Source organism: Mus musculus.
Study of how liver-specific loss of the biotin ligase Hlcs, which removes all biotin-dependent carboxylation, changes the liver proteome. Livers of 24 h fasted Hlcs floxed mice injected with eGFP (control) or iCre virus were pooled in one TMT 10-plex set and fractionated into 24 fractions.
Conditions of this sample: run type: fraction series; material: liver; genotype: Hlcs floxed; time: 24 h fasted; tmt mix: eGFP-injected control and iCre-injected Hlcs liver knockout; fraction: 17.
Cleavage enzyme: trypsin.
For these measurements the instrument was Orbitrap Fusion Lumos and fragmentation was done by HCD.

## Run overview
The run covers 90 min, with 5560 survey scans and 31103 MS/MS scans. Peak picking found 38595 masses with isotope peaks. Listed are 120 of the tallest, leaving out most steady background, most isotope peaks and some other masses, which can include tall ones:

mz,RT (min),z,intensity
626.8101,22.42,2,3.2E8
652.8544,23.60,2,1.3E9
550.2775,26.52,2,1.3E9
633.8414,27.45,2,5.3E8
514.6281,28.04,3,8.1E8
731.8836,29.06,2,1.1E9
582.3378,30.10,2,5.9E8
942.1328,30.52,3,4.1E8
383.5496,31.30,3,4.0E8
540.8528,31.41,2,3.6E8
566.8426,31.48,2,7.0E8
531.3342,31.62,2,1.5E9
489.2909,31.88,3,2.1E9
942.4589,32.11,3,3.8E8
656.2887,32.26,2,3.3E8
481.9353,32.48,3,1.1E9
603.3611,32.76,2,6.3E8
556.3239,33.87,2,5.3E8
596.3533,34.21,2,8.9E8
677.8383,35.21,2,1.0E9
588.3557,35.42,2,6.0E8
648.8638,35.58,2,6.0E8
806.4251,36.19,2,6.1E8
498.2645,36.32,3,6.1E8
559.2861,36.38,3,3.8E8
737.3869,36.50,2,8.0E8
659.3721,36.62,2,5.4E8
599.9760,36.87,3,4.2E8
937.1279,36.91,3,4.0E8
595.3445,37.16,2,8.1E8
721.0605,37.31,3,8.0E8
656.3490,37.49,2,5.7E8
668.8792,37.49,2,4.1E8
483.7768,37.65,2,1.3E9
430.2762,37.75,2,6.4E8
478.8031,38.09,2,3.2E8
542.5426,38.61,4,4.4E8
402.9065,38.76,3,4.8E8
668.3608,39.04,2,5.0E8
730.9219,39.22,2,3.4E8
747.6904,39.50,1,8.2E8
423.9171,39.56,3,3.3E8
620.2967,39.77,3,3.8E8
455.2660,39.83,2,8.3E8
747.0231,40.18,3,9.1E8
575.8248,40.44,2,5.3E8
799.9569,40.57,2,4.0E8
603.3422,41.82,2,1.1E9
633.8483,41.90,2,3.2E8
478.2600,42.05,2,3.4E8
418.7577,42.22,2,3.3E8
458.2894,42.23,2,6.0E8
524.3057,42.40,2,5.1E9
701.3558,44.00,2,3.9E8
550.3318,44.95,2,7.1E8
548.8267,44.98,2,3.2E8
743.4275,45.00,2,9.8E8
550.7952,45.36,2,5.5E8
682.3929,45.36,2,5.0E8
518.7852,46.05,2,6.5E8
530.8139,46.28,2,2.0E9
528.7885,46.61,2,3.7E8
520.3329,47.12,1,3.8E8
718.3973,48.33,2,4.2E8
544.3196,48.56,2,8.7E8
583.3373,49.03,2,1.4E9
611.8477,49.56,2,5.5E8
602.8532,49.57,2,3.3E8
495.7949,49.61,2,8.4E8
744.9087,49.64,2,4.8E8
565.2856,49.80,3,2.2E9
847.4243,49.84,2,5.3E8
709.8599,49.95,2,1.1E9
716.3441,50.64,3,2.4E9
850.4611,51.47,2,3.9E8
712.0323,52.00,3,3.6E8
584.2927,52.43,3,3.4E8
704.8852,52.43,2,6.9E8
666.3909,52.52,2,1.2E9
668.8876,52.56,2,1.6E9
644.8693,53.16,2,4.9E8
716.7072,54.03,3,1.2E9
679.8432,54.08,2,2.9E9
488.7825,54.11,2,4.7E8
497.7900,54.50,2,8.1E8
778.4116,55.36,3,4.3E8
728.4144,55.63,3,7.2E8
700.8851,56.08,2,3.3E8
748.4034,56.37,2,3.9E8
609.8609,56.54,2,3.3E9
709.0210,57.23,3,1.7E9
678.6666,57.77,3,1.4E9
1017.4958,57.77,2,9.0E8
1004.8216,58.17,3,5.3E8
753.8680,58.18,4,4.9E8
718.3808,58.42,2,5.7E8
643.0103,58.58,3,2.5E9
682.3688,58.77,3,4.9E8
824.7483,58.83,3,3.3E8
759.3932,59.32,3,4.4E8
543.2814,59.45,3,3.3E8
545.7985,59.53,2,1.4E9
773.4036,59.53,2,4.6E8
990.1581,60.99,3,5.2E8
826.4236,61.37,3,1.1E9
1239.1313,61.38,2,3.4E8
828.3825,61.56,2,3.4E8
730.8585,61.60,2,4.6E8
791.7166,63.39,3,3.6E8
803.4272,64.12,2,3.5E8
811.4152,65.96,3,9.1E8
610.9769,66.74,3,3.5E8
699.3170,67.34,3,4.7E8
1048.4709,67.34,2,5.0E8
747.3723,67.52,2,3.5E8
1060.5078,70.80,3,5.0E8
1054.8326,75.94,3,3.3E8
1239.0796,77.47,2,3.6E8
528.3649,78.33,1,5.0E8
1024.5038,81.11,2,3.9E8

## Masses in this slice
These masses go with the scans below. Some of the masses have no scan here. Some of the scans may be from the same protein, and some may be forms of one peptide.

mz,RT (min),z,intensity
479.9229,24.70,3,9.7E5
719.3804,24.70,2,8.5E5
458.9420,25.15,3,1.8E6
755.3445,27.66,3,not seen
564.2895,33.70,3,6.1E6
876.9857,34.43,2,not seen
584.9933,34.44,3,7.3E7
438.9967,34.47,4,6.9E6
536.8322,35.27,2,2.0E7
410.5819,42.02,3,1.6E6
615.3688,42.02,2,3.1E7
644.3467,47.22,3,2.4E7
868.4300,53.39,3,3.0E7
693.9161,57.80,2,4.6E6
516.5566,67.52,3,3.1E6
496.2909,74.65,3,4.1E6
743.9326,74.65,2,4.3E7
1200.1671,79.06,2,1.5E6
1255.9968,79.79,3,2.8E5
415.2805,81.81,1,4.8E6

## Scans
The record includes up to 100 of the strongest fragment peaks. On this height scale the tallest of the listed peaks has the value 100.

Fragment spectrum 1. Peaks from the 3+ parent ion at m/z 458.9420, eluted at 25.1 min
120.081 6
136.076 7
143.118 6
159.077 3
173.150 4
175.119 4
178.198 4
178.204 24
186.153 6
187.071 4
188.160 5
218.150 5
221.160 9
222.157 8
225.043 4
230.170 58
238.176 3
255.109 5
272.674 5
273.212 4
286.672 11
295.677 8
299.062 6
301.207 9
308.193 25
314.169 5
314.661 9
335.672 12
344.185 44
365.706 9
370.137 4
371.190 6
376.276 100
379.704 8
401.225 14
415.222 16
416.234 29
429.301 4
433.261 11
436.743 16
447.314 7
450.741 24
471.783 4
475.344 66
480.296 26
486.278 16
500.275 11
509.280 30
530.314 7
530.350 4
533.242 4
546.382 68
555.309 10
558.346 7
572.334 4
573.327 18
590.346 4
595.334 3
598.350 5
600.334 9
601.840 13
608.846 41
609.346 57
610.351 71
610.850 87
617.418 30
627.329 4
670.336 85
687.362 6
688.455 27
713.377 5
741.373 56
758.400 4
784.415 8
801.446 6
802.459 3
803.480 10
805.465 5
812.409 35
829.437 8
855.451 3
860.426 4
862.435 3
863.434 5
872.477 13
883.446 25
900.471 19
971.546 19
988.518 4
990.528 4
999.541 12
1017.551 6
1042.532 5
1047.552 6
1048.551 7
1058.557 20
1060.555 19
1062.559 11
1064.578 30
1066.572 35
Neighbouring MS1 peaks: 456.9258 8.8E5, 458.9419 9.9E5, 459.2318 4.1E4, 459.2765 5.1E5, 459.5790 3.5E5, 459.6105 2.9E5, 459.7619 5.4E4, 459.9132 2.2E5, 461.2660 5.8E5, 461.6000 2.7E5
Plausible peptides:
#1 [TMT6plex]-ADRDAAAVK[TMT6plex]: 0.99
Source protein: Eukaryotic translation initiation factor 5B (Eif5b, Q05D44)
Peak assignments:
- 159.077: internal DA-CO
- 187.071: internal DA
- 230.170: whole tag
- 238.176: y2 2+
- 273.212: a1
- 286.672: b3 2+
- 301.207: b1
- 335.672: b4-NH3 2+
- 344.185: b4 2+
- 371.190: b5-NH3 2+
- 376.276: y1
- 379.704: b5 2+
- 415.222: b6 2+
- 416.234: b2
- 450.741: b7 2+
- 471.783: y7-NH3 2+
- 475.344: y2
- 480.296: y7 2+
- 500.275: b8 2+
- 546.382: y3
- 555.309: b3-NH3
- 572.334: b3
- 617.418: y4
- 670.336: b4-NH3
- 687.362: b4
- 688.455: y5
- 741.373: b5-NH3
- 758.400: b5
- 801.446: a6
- 803.480: y6
- 812.409: b6-NH3
- 829.437: b6
- 872.477: a7
- 883.446: b7-NH3
- 900.471: b7
- 971.546: a8
- 999.541: b8

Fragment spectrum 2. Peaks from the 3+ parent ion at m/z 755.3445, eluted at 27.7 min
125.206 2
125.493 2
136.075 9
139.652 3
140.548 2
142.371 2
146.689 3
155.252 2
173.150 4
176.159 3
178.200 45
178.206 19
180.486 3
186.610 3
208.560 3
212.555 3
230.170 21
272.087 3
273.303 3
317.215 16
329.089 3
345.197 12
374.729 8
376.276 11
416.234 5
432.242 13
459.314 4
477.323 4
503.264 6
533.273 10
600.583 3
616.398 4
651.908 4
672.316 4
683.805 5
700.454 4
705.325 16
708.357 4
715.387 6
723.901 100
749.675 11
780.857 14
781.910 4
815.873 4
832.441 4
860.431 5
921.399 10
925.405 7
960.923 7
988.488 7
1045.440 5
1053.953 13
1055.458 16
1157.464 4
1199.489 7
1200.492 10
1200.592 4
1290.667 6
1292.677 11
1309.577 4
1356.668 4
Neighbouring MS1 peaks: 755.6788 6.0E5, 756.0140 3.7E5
Plausible peptides:
#1 [TMT6plex]-DASSDSEYDSDDDRTK[TMT6plex]: 0.99
Source protein: Eukaryotic translation initiation factor 5B (Eif5b, Q05D44)
Peak assignments:
- 136.075: imm. Y
- 230.170: whole tag
- 317.215: y3 2+
- 345.197: b1
- 374.729: y4 2+
- 376.276: y1
- 416.234: b2
- 432.242: y5 2+
- 459.314: y2-H2O
- 477.323: y2
- 503.264: b3
- 533.273: y7 2+
- 616.398: y3-NH3
- 672.316: y9 2+
- 705.325: b5
- 749.675: prec-NH3 3+
- 921.399: b7
- 1199.489: b9
- 1200.492: b9 isotope

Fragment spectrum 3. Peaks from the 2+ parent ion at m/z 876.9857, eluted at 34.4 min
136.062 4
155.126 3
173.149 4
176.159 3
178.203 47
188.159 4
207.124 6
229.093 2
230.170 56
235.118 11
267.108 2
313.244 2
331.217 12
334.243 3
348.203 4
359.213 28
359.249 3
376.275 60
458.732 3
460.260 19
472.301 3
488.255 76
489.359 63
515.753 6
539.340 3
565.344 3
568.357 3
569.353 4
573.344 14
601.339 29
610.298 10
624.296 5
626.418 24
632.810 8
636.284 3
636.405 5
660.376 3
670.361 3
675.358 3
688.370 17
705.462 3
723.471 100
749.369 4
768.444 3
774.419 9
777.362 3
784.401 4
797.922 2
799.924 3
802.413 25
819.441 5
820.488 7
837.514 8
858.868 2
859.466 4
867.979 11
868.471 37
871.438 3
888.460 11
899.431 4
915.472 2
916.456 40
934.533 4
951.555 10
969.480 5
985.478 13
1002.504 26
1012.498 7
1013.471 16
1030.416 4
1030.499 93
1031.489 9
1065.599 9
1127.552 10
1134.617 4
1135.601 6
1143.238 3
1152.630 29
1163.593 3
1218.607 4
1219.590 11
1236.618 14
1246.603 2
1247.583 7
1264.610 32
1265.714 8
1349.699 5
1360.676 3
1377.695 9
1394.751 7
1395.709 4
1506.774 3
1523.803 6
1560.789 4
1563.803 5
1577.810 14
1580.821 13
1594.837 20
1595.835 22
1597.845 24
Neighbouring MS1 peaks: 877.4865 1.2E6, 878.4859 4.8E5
Plausible peptides:
#1 [TMT6plex]-EEISNNNPHLK[TMT6plex]: 0.99
Source protein: GrpE protein homolog 1, mitochondrial (Grpel1, Q99LP6)
Peak assignments:
- 207.124: internal PH-CO
- 229.093: internal NN
- 230.170: whole tag
- 235.118: internal PH
- 331.217: a1
- 348.203: internal PHL
- 359.213: b1
- 359.249: y1-NH3
- 376.275: y1
- 460.260: a2
- 488.255: b2
- 489.359: y2
- 573.344: a3
- 601.339: b3
- 624.296: b9-NH3 2+
- 626.418: y3
- 632.810: b9 2+
- 660.376: a4
- 670.361: b4-H2O
- 688.370: b4
- 705.462: y4-H2O
- 723.471: y4
- 774.419: a5
- 784.401: b5-H2O
- 802.413: b5
- 820.488: y5-NH3
- 837.514: y5
- 867.979: prec-H2O 2+
- 868.471: prec-NH3 2+
- 888.460: a6
- 899.431: b6-NH3
- 916.456: b6
- 934.533: y6-NH3
- 951.555: y6
- 1002.504: a7
- 1012.498: b7-H2O
- 1013.471: b7-NH3
- 1030.499: b7
- 1065.599: y7
- 1127.552: b8
- 1134.617: y8-H2O
- 1135.601: y8-NH3
- 1152.630: y8
- 1236.618: a9
- 1246.603: b9-H2O
- 1247.583: b9-NH3
- 1264.610: b9
- 1265.714: y9
- 1349.699: a10
- 1360.676: b10-NH3
- 1377.695: b10
- 1394.751: y10

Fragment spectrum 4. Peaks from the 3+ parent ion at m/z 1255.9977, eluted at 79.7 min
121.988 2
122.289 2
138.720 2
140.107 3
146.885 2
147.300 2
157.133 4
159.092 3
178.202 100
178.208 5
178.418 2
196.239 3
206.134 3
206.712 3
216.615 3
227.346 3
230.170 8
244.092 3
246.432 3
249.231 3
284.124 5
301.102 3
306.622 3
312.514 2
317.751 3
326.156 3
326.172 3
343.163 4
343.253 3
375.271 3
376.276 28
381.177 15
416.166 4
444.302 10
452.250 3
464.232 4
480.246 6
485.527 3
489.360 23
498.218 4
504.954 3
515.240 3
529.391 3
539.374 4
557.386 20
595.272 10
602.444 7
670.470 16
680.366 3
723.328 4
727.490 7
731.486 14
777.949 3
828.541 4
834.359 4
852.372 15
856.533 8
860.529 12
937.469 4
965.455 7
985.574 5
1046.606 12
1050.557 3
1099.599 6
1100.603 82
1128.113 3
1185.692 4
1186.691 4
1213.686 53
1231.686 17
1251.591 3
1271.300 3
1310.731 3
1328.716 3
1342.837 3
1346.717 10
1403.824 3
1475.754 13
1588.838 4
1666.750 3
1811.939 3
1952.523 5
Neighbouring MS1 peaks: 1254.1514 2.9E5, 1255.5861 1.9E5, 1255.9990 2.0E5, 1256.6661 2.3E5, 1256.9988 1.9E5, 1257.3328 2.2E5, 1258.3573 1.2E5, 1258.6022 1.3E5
Plausible peptides:
#1 [TMT6plex]-LTIIGEEDLPPGEVDQELIEDGQWEEILK[TMT6plex]: 0.99
Source protein: 3'(2'),5'-bisphosphate nucleotidase 1 (Bpnt1, A0A1B0GRV0)
Peak assignments:
- 159.092: imm. W
- 230.170: whole tag
- 244.092: internal DQ
- 284.124: internal PGE
- 326.172: internal DLP
- 343.163: internal VDQ
- 343.253: b1
- 376.276: y1
- 381.177: internal PPGE
- 444.302: b2
- 480.246: internal PPGEV
- 489.360: y2
- 498.218: internal PGEVD
- 529.391: a3
- 539.374: b3-H2O
- 557.386: b3
- 595.272: internal PPGEVD
- 602.444: y3
- 670.470: b4
- 727.490: b5
- 731.486: y4
- 828.541: a6
- 856.533: b6
- 860.529: y5
- 985.574: b7
- 1046.606: y6
- 1100.603: b8
- 1185.692: a9
- 1186.691: a9 isotope
- 1213.686: b9
- 1231.686: y8
- 1310.731: b10
- 1346.717: y9
- 1475.754: y10
- 1588.838: y11

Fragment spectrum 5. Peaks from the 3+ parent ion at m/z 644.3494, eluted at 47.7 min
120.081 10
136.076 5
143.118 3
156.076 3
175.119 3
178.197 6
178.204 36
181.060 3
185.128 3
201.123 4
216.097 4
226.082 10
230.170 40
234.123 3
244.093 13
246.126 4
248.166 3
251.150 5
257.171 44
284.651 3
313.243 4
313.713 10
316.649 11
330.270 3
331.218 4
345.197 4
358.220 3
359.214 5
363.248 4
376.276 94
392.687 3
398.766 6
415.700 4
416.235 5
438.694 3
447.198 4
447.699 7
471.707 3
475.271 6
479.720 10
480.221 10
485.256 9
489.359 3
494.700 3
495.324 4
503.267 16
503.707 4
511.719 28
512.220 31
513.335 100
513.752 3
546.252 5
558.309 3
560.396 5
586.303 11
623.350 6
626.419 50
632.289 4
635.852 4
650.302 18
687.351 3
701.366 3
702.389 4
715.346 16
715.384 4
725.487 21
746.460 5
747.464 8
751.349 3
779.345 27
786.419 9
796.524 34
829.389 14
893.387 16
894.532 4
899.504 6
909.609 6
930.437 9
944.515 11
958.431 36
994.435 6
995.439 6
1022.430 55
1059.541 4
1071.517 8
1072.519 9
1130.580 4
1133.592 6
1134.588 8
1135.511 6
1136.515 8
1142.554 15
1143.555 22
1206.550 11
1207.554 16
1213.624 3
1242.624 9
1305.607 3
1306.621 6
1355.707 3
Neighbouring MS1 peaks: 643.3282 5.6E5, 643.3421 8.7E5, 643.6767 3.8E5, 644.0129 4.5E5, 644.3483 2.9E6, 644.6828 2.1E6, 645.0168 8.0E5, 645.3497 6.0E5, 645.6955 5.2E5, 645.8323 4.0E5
Plausible peptides:
#1 [TMT6plex]-EGSM[Oxidation]ENEIAVLHK[TMT6plex]: 0.99
Source protein: Calcium/calmodulin-dependent protein kinase type 1 (Camk1, Q91YS8)
Peak assignments:
- 185.128: internal IA
- 216.097: internal EN-CO
- 226.082: internal EN-H2O
- 230.170: whole tag
- 244.093: internal EN
- 251.150: internal LH
- 257.171: y2 2+
- 313.713: y3 2+
- 331.218: a1
- 359.214: b1
- 363.248: y4 2+
- 376.276: y1
- 398.766: y5 2+
- 416.235: b2
- 475.271: a3
- 485.256: b3-H2O
- 495.324: y2-H2O
- 503.267: b3
- 513.335: y2
- 586.303: b4-CH4SO
- 626.419: y3
- 632.289: b4-H2O
- 650.302: b4
- 715.346: b5-CH4SO
- 725.487: y4
- 751.349: a5
- 779.345: b5
- 796.524: y5
- 829.389: b6-CH4SO
- 893.387: b6
- 909.609: y6
- 958.431: b7-CH4SO
- 994.435: a7
- 995.439: a7 isotope
- 1022.430: b7
- 1071.517: b8-CH4SO
- 1072.519: b8-CH4SO isotope
- 1135.511: b8
- 1142.554: b9-CH4SO
- 1206.550: b9
- 1207.554: b9 isotope

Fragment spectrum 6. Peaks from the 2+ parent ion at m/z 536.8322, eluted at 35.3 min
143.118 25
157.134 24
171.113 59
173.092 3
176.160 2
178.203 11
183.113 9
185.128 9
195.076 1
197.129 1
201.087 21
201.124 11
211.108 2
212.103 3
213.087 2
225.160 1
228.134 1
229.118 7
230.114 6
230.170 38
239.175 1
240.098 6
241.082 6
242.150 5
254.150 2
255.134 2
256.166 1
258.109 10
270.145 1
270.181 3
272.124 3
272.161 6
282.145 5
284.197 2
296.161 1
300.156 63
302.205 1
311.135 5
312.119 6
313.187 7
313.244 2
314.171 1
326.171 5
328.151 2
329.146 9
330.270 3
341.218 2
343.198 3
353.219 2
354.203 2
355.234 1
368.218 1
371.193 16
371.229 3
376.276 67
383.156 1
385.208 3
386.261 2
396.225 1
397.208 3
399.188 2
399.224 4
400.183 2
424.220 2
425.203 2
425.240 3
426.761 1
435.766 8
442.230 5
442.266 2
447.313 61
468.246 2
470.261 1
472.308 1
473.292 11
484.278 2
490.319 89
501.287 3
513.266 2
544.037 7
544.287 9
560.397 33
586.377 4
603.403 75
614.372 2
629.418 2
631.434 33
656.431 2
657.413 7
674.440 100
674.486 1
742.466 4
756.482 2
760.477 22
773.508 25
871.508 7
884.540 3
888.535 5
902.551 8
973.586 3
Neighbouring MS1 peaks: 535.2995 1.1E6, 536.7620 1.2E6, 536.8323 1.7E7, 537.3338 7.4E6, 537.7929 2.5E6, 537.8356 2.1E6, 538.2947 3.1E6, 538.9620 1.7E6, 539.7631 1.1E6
Plausible peptides:
#1 AIQEALAK[TMT6plex]: 0.99
Source protein: Eukaryotic translation initiation factor 5B (Eif5b, Q05D44)
Peak assignments:
- 157.134: a2
- 185.128: b2
- 230.170: whole tag
- 256.166: internal ALA
- 296.161: b3-NH3
- 311.135: internal QEA-H2O
- 313.187: b3
- 314.171: internal EAL
- 329.146: internal QEA
- 371.193: internal IQE
- 376.276: y1
- 385.208: internal EALA
- 424.220: b4-H2O
- 425.203: b4-NH3
- 435.766: y6-H2O 2+
- 442.230: b4
- 447.313: y2
- 513.266: b5
- 560.397: y3
- 631.434: y4
- 742.466: y5-H2O
- 760.477: y5
- 871.508: y6-NH3
- 888.535: y6

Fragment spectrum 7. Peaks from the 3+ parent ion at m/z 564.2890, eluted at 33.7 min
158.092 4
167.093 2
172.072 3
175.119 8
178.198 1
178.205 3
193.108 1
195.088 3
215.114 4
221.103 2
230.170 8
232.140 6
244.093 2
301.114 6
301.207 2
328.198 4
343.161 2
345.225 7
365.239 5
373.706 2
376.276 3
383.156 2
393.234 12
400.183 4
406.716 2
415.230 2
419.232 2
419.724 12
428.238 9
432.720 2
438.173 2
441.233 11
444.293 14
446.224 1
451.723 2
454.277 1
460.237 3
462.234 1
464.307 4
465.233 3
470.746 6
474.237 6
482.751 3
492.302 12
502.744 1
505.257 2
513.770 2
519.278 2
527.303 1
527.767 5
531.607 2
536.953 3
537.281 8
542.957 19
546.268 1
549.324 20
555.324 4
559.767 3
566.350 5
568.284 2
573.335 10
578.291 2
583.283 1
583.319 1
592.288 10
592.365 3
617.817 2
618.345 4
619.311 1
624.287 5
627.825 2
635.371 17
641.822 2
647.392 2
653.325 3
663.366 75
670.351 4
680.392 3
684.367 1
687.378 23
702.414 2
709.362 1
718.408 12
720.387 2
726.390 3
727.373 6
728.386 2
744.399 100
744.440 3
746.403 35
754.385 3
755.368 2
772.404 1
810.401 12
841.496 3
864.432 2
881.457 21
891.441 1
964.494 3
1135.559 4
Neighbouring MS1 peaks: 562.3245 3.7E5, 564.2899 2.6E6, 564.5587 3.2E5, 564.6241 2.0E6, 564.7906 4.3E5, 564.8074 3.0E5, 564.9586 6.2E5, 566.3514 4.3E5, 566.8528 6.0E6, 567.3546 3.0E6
Plausible peptides:
#1 [TMT6plex]-YVGNM[Oxidation]HGNEVLGR: 0.99
Source protein: Carboxypeptidase N catalytic chain (Cpn1, Q9JJN5)
Peak assignments:
- 158.092: y1-NH3
- 167.093: internal HG-CO
- 172.072: internal GN
- 175.119: y1
- 195.088: internal HG
- 215.114: y2-NH3
- 230.170: whole tag
- 232.140: y2
- 244.093: internal NE
- 301.114: internal GNE
- 328.198: y3-NH3
- 343.161: internal NEV
- 345.225: y3
- 365.239: a1
- 393.234: b1
- 400.183: internal GNEV
- 432.720: y8-NH3 2+
- 438.173: internal HGNE
- 441.233: y8 2+
- 444.293: y4
- 464.307: a2
- 465.233: b6-H2O 2+
- 474.237: b6 2+
- 492.302: b2
- 502.744: b7 2+
- 542.957: prec-CH4SO 3+
- 549.324: b3
- 555.324: y5-H2O
- 559.767: b8 2+
- 573.335: y5
- 624.287: b9 2+
- 635.371: a4
- 663.366: b4
- 670.351: y6-NH3
- 687.378: y6
- 726.390: y7-H2O
- 727.373: y7-NH3
- 744.399: y7
- 746.403: b5-CH4SO
- 810.401: b5
- 864.432: y8-NH3
- 881.457: y8
- 964.494: y9-CH4SO
- 1135.559: y11-CH4SO
Another precursor seems to contribute: [TMT6plex]-APETSGPPPVDHPPPSSK[TMT6plex] [z=4] - y1 376.276, b3 527.303, y4 647.392, b6 772.404, y6 841.496

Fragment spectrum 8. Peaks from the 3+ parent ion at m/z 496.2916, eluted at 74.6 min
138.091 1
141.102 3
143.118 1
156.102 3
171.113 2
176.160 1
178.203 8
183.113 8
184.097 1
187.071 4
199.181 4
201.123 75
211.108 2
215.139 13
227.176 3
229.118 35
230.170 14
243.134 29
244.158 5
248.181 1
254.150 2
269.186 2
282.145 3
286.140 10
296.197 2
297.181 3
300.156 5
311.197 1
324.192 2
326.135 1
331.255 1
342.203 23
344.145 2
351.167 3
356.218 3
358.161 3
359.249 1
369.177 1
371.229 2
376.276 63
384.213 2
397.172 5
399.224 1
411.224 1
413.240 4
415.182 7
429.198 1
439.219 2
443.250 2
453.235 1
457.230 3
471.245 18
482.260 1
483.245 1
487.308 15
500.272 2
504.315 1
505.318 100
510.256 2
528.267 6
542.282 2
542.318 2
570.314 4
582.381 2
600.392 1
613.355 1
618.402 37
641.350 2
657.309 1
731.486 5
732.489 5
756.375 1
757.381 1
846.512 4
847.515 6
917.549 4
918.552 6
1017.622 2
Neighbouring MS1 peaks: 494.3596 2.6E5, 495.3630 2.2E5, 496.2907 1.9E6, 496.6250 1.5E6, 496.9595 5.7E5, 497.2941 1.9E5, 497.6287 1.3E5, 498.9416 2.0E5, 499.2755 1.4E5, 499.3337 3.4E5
Plausible peptides:
#1 DLLEVADILEK[TMT6plex]: 0.99
Source protein: GrpE protein homolog 1, mitochondrial (Grpel1, Q99LP6)
Peak assignments:
- 143.118: internal VA-CO
- 171.113: internal VA
- 187.071: internal AD
- 199.181: internal LL-CO
- 201.123: a2
- 211.108: b2-H2O
- 215.139: internal LE-CO
- 227.176: internal LL
- 229.118: b2
- 230.170: whole tag
- 243.134: internal LE
- 244.158: y2-H2O 2+
- 282.145: internal EVA-H2O
- 286.140: internal VAD
- 300.156: internal EVA
- 324.192: b3-H2O
- 342.203: b3
- 356.218: internal LLE
- 359.249: y1-NH3
- 376.276: y1
- 399.224: internal VADI
- 413.240: internal LEVA
- 415.182: internal EVAD
- 443.250: a4
- 453.235: b4-H2O
- 471.245: b4
- 487.308: y2-H2O
- 505.318: y2
- 542.318: a5
- 570.314: b5
- 600.392: y3-H2O
- 613.355: a6
- 618.402: y3
- 641.350: b6
- 731.486: y4
- 756.375: b7
- 846.512: y5
- 917.549: y6

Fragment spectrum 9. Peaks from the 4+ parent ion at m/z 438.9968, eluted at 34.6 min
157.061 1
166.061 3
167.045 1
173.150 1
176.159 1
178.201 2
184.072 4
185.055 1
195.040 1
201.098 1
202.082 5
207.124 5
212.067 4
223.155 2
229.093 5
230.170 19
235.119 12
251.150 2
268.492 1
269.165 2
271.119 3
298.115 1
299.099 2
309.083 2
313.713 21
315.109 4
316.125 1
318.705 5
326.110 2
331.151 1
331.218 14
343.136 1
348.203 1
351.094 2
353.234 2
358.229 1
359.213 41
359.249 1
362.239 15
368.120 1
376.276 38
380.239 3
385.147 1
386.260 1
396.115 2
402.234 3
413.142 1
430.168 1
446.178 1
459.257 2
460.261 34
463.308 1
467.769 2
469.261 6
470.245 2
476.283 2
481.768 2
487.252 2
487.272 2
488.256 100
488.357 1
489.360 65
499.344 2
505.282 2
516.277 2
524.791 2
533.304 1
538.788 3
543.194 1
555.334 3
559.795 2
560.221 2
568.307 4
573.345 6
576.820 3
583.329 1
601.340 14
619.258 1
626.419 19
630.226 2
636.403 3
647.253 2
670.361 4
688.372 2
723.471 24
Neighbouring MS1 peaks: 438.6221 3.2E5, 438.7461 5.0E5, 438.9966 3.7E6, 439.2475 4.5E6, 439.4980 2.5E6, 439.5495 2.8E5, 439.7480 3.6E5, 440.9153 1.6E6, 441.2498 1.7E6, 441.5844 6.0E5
The same neutral mass as scan 3, in a different charge state and at about the same time. Recurring here: scan 3's b1, b2, b3, b4, y1, y2, y3 and y4.
Plausible peptides:
#1 [TMT6plex]-EEISNNNPHLK[TMT6plex]: 0.99
Source protein: GrpE protein homolog 1, mitochondrial (Grpel1, Q99LP6)
Peak assignments:
- 184.072: internal SN-H2O
- 201.098: internal NN-CO
- 202.082: internal SN
- 207.124: internal PH-CO
- 223.155: internal HL-CO
- 229.093: internal NN
- 230.170: whole tag
- 235.119: internal PH
- 251.150: internal HL
- 298.115: internal SNN-H2O
- 313.713: y3 2+
- 316.125: internal SNN
- 331.218: a1
- 343.136: internal NNN
- 348.203: internal PHL
- 359.213: b1
- 359.249: y1-NH3
- 362.239: y4 2+
- 376.276: y1
- 430.168: internal SNNN
- 460.261: a2
- 467.769: y6-NH3 2+
- 470.245: b2-H2O
- 476.283: y6 2+
- 488.256: b2
- 489.360: y2
- 524.791: y7-NH3 2+
- 533.304: y7 2+
- 568.307: y8-NH3 2+
- 573.345: a3
- 576.820: y8 2+
- 583.329: b3-H2O
- 601.340: b3
- 626.419: y3
- 670.361: b4-H2O
- 688.372: b4
- 723.471: y4

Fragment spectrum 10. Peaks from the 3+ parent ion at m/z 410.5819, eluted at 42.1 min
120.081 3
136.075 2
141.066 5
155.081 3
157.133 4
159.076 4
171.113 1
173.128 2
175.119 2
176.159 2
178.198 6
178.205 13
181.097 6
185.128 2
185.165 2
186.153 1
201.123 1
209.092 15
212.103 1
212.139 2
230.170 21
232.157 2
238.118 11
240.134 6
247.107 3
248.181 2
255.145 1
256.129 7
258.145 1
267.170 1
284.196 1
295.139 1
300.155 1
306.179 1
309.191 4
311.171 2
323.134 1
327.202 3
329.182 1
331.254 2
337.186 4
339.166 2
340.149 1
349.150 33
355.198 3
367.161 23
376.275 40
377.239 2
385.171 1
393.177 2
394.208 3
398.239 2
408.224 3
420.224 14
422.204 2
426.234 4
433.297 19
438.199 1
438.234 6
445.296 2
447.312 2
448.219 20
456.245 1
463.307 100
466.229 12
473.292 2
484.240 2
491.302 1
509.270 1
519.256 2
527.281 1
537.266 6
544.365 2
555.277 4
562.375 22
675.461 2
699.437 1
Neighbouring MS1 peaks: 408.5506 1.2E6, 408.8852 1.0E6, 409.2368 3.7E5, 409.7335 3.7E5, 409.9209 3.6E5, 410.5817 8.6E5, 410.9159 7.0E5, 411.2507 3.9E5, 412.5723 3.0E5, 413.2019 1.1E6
Plausible peptides:
#1 EPGTVALVSK[TMT6plex]: 0.99
Source protein: GrpE protein homolog 1, mitochondrial (Grpel1, Q99LP6)
Peak assignments:
- 141.066: internal GT-H2O
- 155.081: internal PG
- 157.133: internal AL-CO
- 159.076: internal GT
- 171.113: internal VA
- 173.128: internal TV-CO
- 185.128: internal AL
- 201.123: internal TV
- 209.092: b2-H2O
- 230.170: whole tag
- 232.157: y2 2+
- 240.134: internal GTV-H2O
- 256.129: a3
- 258.145: internal GTV
- 284.196: internal VAL
- 329.182: internal GTVA
- 355.198: internal PGTV
- 367.161: b4-H2O
- 376.275: y1
- 385.171: b4
- 426.234: internal PGTVA
- 445.296: y2-H2O
- 456.245: a5
- 463.307: y2
- 466.229: b5-H2O
- 484.240: b5
- 527.281: a6
- 537.266: b6-H2O
- 544.365: y3-H2O
- 555.277: b6
- 562.375: y3
- 675.461: y4

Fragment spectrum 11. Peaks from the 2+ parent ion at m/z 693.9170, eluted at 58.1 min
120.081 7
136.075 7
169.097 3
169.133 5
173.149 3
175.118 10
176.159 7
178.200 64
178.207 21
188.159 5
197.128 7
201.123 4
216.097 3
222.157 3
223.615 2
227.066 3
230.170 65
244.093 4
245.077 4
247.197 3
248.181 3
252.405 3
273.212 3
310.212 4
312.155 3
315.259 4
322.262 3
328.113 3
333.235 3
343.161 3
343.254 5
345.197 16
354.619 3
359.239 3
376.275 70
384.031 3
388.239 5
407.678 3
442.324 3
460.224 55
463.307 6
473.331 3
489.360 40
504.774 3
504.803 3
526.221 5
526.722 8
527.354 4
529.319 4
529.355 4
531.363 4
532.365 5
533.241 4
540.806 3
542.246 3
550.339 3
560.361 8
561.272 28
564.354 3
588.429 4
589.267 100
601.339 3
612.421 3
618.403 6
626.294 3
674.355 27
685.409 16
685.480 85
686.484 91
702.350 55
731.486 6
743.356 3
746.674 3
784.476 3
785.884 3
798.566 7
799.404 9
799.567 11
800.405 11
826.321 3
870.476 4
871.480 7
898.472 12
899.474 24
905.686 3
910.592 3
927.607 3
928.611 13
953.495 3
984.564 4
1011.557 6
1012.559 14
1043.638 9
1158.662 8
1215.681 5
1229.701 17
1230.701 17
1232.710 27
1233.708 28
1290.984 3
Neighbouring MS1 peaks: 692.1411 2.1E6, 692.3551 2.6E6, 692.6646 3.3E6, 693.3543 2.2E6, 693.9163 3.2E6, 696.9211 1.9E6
Plausible peptides:
#1 [TMT6plex]-DDEIPVLK[TMT6plex]: 0.99
Source protein: Eukaryotic translation initiation factor 5B (Eif5b, Q05D44)
Peak assignments:
- 169.133: internal PV-CO
- 197.128: internal PV
- 227.066: internal DE-H2O
- 230.170: whole tag
- 245.077: internal DE
- 310.212: internal IPV
- 345.197: b1
- 376.275: y1
- 460.224: b2
- 489.360: y2
- 561.272: a3
- 588.429: y3
- 589.267: b3
- 674.355: a4
- 685.409: prec-NH3 2+
- 685.480: y4
- 702.350: b4
- 798.566: y5
- 799.404: b5
- 870.476: a6
- 898.472: b6
- 927.607: y6
- 1011.557: b7

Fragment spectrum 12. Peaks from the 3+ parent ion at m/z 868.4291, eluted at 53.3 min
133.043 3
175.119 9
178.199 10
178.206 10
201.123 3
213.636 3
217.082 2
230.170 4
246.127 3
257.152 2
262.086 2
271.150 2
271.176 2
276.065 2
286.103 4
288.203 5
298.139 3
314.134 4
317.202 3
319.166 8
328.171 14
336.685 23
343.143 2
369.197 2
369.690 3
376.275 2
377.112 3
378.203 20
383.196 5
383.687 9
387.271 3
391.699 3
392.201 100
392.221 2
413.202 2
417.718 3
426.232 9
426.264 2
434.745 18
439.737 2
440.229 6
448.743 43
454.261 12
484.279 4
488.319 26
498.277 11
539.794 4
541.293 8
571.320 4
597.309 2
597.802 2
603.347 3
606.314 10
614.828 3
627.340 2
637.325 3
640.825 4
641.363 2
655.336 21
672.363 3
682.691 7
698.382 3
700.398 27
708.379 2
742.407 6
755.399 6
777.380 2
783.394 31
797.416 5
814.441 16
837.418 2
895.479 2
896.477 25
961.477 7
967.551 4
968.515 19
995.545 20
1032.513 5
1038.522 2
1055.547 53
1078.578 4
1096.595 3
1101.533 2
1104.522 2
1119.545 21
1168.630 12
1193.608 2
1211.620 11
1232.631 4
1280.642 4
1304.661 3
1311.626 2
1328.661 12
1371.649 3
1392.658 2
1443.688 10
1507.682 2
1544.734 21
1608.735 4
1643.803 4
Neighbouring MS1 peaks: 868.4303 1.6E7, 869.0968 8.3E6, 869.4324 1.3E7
Plausible peptides:
#1 [TMT6plex]-SHSNQLVTDC[Carbamidomethyl]ISAM[Oxidation]NPDTVLR: 0.99
Source protein: 3'(2'),5'-bisphosphate nucleotidase 1 (Bpnt1, A0A1B0GRV0)
Peak assignments:
- 133.043: imm. C(cam)
- 175.119: y1
- 201.123: internal VT
- 217.082: internal TD
- 230.170: whole tag
- 262.086: internal M[Oxidation]N
- 271.150: b3 2+
- 271.176: y2-NH3
- 276.065: internal DC[Carbamidomethyl]
- 288.203: y2
- 314.134: internal PDT
- 317.202: b1
- 319.166: b4-H2O 2+
- 328.171: b4 2+
- 377.112: internal TDC[Carbamidomethyl]
- 383.196: b5-H2O 2+
- 383.687: b5-NH3 2+
- 387.271: y3
- 392.201: b5 2+
- 413.202: internal PDTV
- 426.264: a2
- 439.737: b6-H2O 2+
- 440.229: b6-NH3 2+
- 448.743: b6 2+
- 454.261: b2
- 488.319: y4
- 498.277: b7 2+
- 539.794: b8-H2O 2+
- 541.293: b3
- 597.309: b9-H2O 2+
- 597.802: b9-NH3 2+
- 603.347: y5
- 606.314: b9 2+
- 627.340: a4
- 637.325: b4-H2O
- 655.336: b4
- 700.398: y6
- 755.399: a5
- 777.380: b12-H2O 2+
- 783.394: b5
- 797.416: y7-NH3
- 814.441: y7
- 896.477: b6
- 961.477: y8
- 967.551: a7
- 968.515: y9-CH4SO
- 995.545: b7
- 1032.513: y9
- 1055.547: y10-CH4SO
- 1078.578: b8-H2O
- 1096.595: b8
- 1101.533: y10-H2O
- 1119.545: y10
- 1168.630: y11-CH4SO
- 1193.608: b9-H2O
- 1211.620: b9
- 1232.631: y11
- 1328.661: y12-CH4SO
- 1371.649: b10
- 1392.658: y12
- 1443.688: y13-CH4SO
- 1507.682: y13
- 1544.734: y14-CH4SO
- 1608.735: y14
- 1643.803: y15-CH4SO

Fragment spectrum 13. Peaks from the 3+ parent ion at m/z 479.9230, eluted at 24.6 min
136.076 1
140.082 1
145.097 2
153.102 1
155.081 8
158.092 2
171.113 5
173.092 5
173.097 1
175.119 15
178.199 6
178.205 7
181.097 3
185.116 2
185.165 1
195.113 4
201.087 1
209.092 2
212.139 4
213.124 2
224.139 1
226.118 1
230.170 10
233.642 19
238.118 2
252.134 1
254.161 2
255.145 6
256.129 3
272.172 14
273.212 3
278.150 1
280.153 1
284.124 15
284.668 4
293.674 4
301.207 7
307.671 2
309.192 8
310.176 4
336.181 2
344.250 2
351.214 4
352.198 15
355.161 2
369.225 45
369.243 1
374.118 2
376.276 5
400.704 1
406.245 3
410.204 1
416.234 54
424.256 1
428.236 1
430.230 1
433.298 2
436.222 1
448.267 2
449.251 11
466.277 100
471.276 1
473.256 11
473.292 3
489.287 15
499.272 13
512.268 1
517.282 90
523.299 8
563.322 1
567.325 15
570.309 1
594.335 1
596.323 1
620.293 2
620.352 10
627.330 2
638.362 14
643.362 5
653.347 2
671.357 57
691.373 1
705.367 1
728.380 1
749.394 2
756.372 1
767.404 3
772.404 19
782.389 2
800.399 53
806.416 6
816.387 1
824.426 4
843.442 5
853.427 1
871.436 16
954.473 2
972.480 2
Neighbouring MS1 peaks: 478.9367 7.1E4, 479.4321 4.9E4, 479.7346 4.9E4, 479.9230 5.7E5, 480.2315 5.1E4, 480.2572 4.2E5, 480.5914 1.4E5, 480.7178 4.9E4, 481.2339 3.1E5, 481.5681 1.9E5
Plausible peptides:
#1 [TMT6plex]-ADTPGEATPPPR: 0.99
Source protein: LRP chaperone MESD (Mesd, Q9ERE7)
Peak assignments:
- 145.097: internal AT-CO
- 155.081: internal PG
- 158.092: y1-NH3
- 173.092: internal AT
- 175.119: y1
- 185.116: y3 2+
- 195.113: internal PP
- 201.087: internal EA
- 230.170: whole tag
- 233.642: y4 2+
- 238.118: internal TPG-H2O
- 254.161: y2-H2O
- 255.145: y2-NH3
- 256.129: internal TPG
- 272.172: y2
- 273.212: a1
- 284.124: internal PGE
- 301.207: b1
- 351.214: y3-H2O
- 352.198: y3-NH3
- 355.161: internal PGEA
- 369.225: y3
- 416.234: b2
- 448.267: y4-H2O
- 449.251: y4-NH3
- 466.277: y4
- 489.287: a3
- 499.272: b3-H2O
- 517.282: b3
- 567.325: y5
- 596.323: b4-H2O
- 620.352: y6-H2O
- 638.362: y6
- 643.362: a5
- 653.347: b5-H2O
- 671.357: b5
- 749.394: y7-H2O
- 767.404: y7
- 772.404: a6
- 782.389: b6-H2O
- 800.399: b6
- 806.416: y8-H2O
- 824.426: y8
- 843.442: a7
- 853.427: b7-H2O
- 871.436: b7
- 954.473: b8-H2O
- 972.480: b8

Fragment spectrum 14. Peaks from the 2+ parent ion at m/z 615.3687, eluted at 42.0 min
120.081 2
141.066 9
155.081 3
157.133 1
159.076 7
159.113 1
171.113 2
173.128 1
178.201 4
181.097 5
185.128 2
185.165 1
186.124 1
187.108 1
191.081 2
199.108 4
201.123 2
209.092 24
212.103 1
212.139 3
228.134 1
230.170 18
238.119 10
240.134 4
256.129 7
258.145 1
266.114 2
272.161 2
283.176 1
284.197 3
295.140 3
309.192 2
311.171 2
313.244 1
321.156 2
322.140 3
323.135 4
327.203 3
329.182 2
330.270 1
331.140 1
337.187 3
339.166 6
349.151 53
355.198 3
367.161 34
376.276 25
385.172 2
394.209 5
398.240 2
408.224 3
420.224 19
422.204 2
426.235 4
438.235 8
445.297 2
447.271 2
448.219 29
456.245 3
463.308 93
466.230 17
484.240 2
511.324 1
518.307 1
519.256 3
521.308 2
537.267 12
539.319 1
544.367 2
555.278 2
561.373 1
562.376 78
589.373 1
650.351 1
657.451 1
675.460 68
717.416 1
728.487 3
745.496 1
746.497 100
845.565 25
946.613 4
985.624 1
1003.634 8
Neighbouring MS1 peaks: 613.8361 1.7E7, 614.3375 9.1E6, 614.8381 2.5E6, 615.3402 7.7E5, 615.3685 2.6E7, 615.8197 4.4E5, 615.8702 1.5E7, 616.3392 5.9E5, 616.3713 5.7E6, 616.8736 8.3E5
The same neutral mass as scan 10, at another charge and at about the same time. Shared peaks include that scan's b4, b5, b6, y1, y2, y3 and y4.
Plausible peptides:
#1 EPGTVALVSK[TMT6plex]: 0.99
Source protein: GrpE protein homolog 1, mitochondrial (Grpel1, Q99LP6)
Peak assignments:
- 141.066: internal GT-H2O
- 155.081: internal PG
- 157.133: internal AL-CO
- 159.076: internal GT
- 159.113: internal VS-CO
- 171.113: internal VA
- 173.128: internal TV-CO
- 185.128: internal AL
- 187.108: internal VS
- 199.108: a2
- 201.123: internal TV
- 209.092: b2-H2O
- 230.170: whole tag
- 240.134: internal GTV-H2O
- 256.129: a3
- 258.145: internal GTV
- 266.114: b3-H2O
- 272.161: internal TVA
- 284.197: internal VAL
- 329.182: internal GTVA
- 355.198: internal PGTV
- 367.161: b4-H2O
- 376.276: y1
- 385.172: b4
- 426.235: internal PGTVA
- 445.297: y2-H2O
- 456.245: a5
- 463.308: y2
- 466.230: b5-H2O
- 484.240: b5
- 537.267: b6-H2O
- 539.319: internal PGTVAL
- 544.367: y3-H2O
- 555.278: b6
- 562.376: y3
- 650.351: b7-H2O
- 657.451: y4-H2O
- 675.460: y4
- 728.487: y5-H2O
- 746.497: y5
- 845.565: y6
- 946.613: y7
- 985.624: y8-H2O
- 1003.634: y8

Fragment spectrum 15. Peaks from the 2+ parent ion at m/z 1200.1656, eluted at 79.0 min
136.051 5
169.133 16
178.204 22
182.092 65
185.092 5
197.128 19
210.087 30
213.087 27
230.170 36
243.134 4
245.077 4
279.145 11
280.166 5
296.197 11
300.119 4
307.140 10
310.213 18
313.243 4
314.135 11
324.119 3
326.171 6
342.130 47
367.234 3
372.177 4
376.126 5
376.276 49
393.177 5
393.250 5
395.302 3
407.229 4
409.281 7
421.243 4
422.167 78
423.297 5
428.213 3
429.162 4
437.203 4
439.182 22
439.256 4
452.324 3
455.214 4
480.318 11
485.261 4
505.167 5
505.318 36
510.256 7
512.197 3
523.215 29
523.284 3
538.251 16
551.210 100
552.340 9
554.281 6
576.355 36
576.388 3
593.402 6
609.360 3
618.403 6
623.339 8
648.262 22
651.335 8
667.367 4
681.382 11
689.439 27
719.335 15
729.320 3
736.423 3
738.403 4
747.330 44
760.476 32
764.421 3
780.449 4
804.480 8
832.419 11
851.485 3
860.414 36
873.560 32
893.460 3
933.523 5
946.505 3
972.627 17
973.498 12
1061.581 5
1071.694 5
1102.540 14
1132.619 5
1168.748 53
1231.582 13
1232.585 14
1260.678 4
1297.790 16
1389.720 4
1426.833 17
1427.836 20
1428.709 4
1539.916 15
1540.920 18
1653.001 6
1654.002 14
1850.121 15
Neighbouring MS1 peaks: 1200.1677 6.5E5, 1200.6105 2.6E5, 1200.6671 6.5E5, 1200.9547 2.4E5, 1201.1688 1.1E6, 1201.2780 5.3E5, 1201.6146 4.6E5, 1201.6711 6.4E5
Plausible peptides: no confident match

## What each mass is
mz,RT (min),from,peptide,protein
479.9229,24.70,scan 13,[TMT6plex]-ADTPGEATPPPR,Mesd
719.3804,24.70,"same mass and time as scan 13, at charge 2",[TMT6plex]-ADTPGEATPPPR,Mesd
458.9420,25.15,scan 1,[TMT6plex]-ADRDAAAVK[TMT6plex],Eif5b
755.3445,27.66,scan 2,[TMT6plex]-DASSDSEYDSDDDRTK[TMT6plex],Eif5b
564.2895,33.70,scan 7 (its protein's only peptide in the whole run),[TMT6plex]-YVGNM[Oxidation]HGNEVLGR,Cpn1 (rests on one peptide)
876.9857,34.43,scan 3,[TMT6plex]-EEISNNNPHLK[TMT6plex],Grpel1
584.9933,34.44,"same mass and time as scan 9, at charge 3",[TMT6plex]-EEISNNNPHLK[TMT6plex],Grpel1
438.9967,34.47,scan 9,[TMT6plex]-EEISNNNPHLK[TMT6plex],Grpel1
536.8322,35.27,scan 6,AIQEALAK[TMT6plex],Eif5b
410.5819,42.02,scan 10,EPGTVALVSK[TMT6plex],Grpel1
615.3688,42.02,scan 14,EPGTVALVSK[TMT6plex],Grpel1
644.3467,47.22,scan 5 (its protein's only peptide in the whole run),[TMT6plex]-EGSM[Oxidation]ENEIAVLHK[TMT6plex],Camk1 (rests on one peptide)
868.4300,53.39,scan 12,[TMT6plex]-SHSNQLVTDC[Carbamidomethyl]ISAM[Oxidation]NPDTVLR,Bpnt1
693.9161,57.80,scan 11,[TMT6plex]-DDEIPVLK[TMT6plex],Eif5b
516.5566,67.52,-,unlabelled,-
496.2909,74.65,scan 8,DLLEVADILEK[TMT6plex],Grpel1
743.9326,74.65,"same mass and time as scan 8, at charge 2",DLLEVADILEK[TMT6plex],Grpel1
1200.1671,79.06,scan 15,unlabelled,-
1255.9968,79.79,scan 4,[TMT6plex]-LTIIGEEDLPPGEVDQELIEDGQWEEILK[TMT6plex],Bpnt1
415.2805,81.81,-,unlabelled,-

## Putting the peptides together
- Scans 1, 2, 6 and 11: 4 peptides of Eukaryotic translation initiation factor 5B (Eif5b, Q05D44). These scans cover residues 74-82, 342-349, 582-597 and 949-956 of its 1216 residues.
- Scans 3, 8, 9, 10 and 14: 3 peptides of GrpE protein homolog 1, mitochondrial (Grpel1, Q99LP6). These scans cover residues 110-120, 128-138 and 187-196 of its 217 residues.
- Scans 4 and 12: 2 peptides of 3'(2'),5'-bisphosphate nucleotidase 1 (Bpnt1, A0A1B0GRV0). These scans cover residues 69-97 and 212-232 of its 323 residues.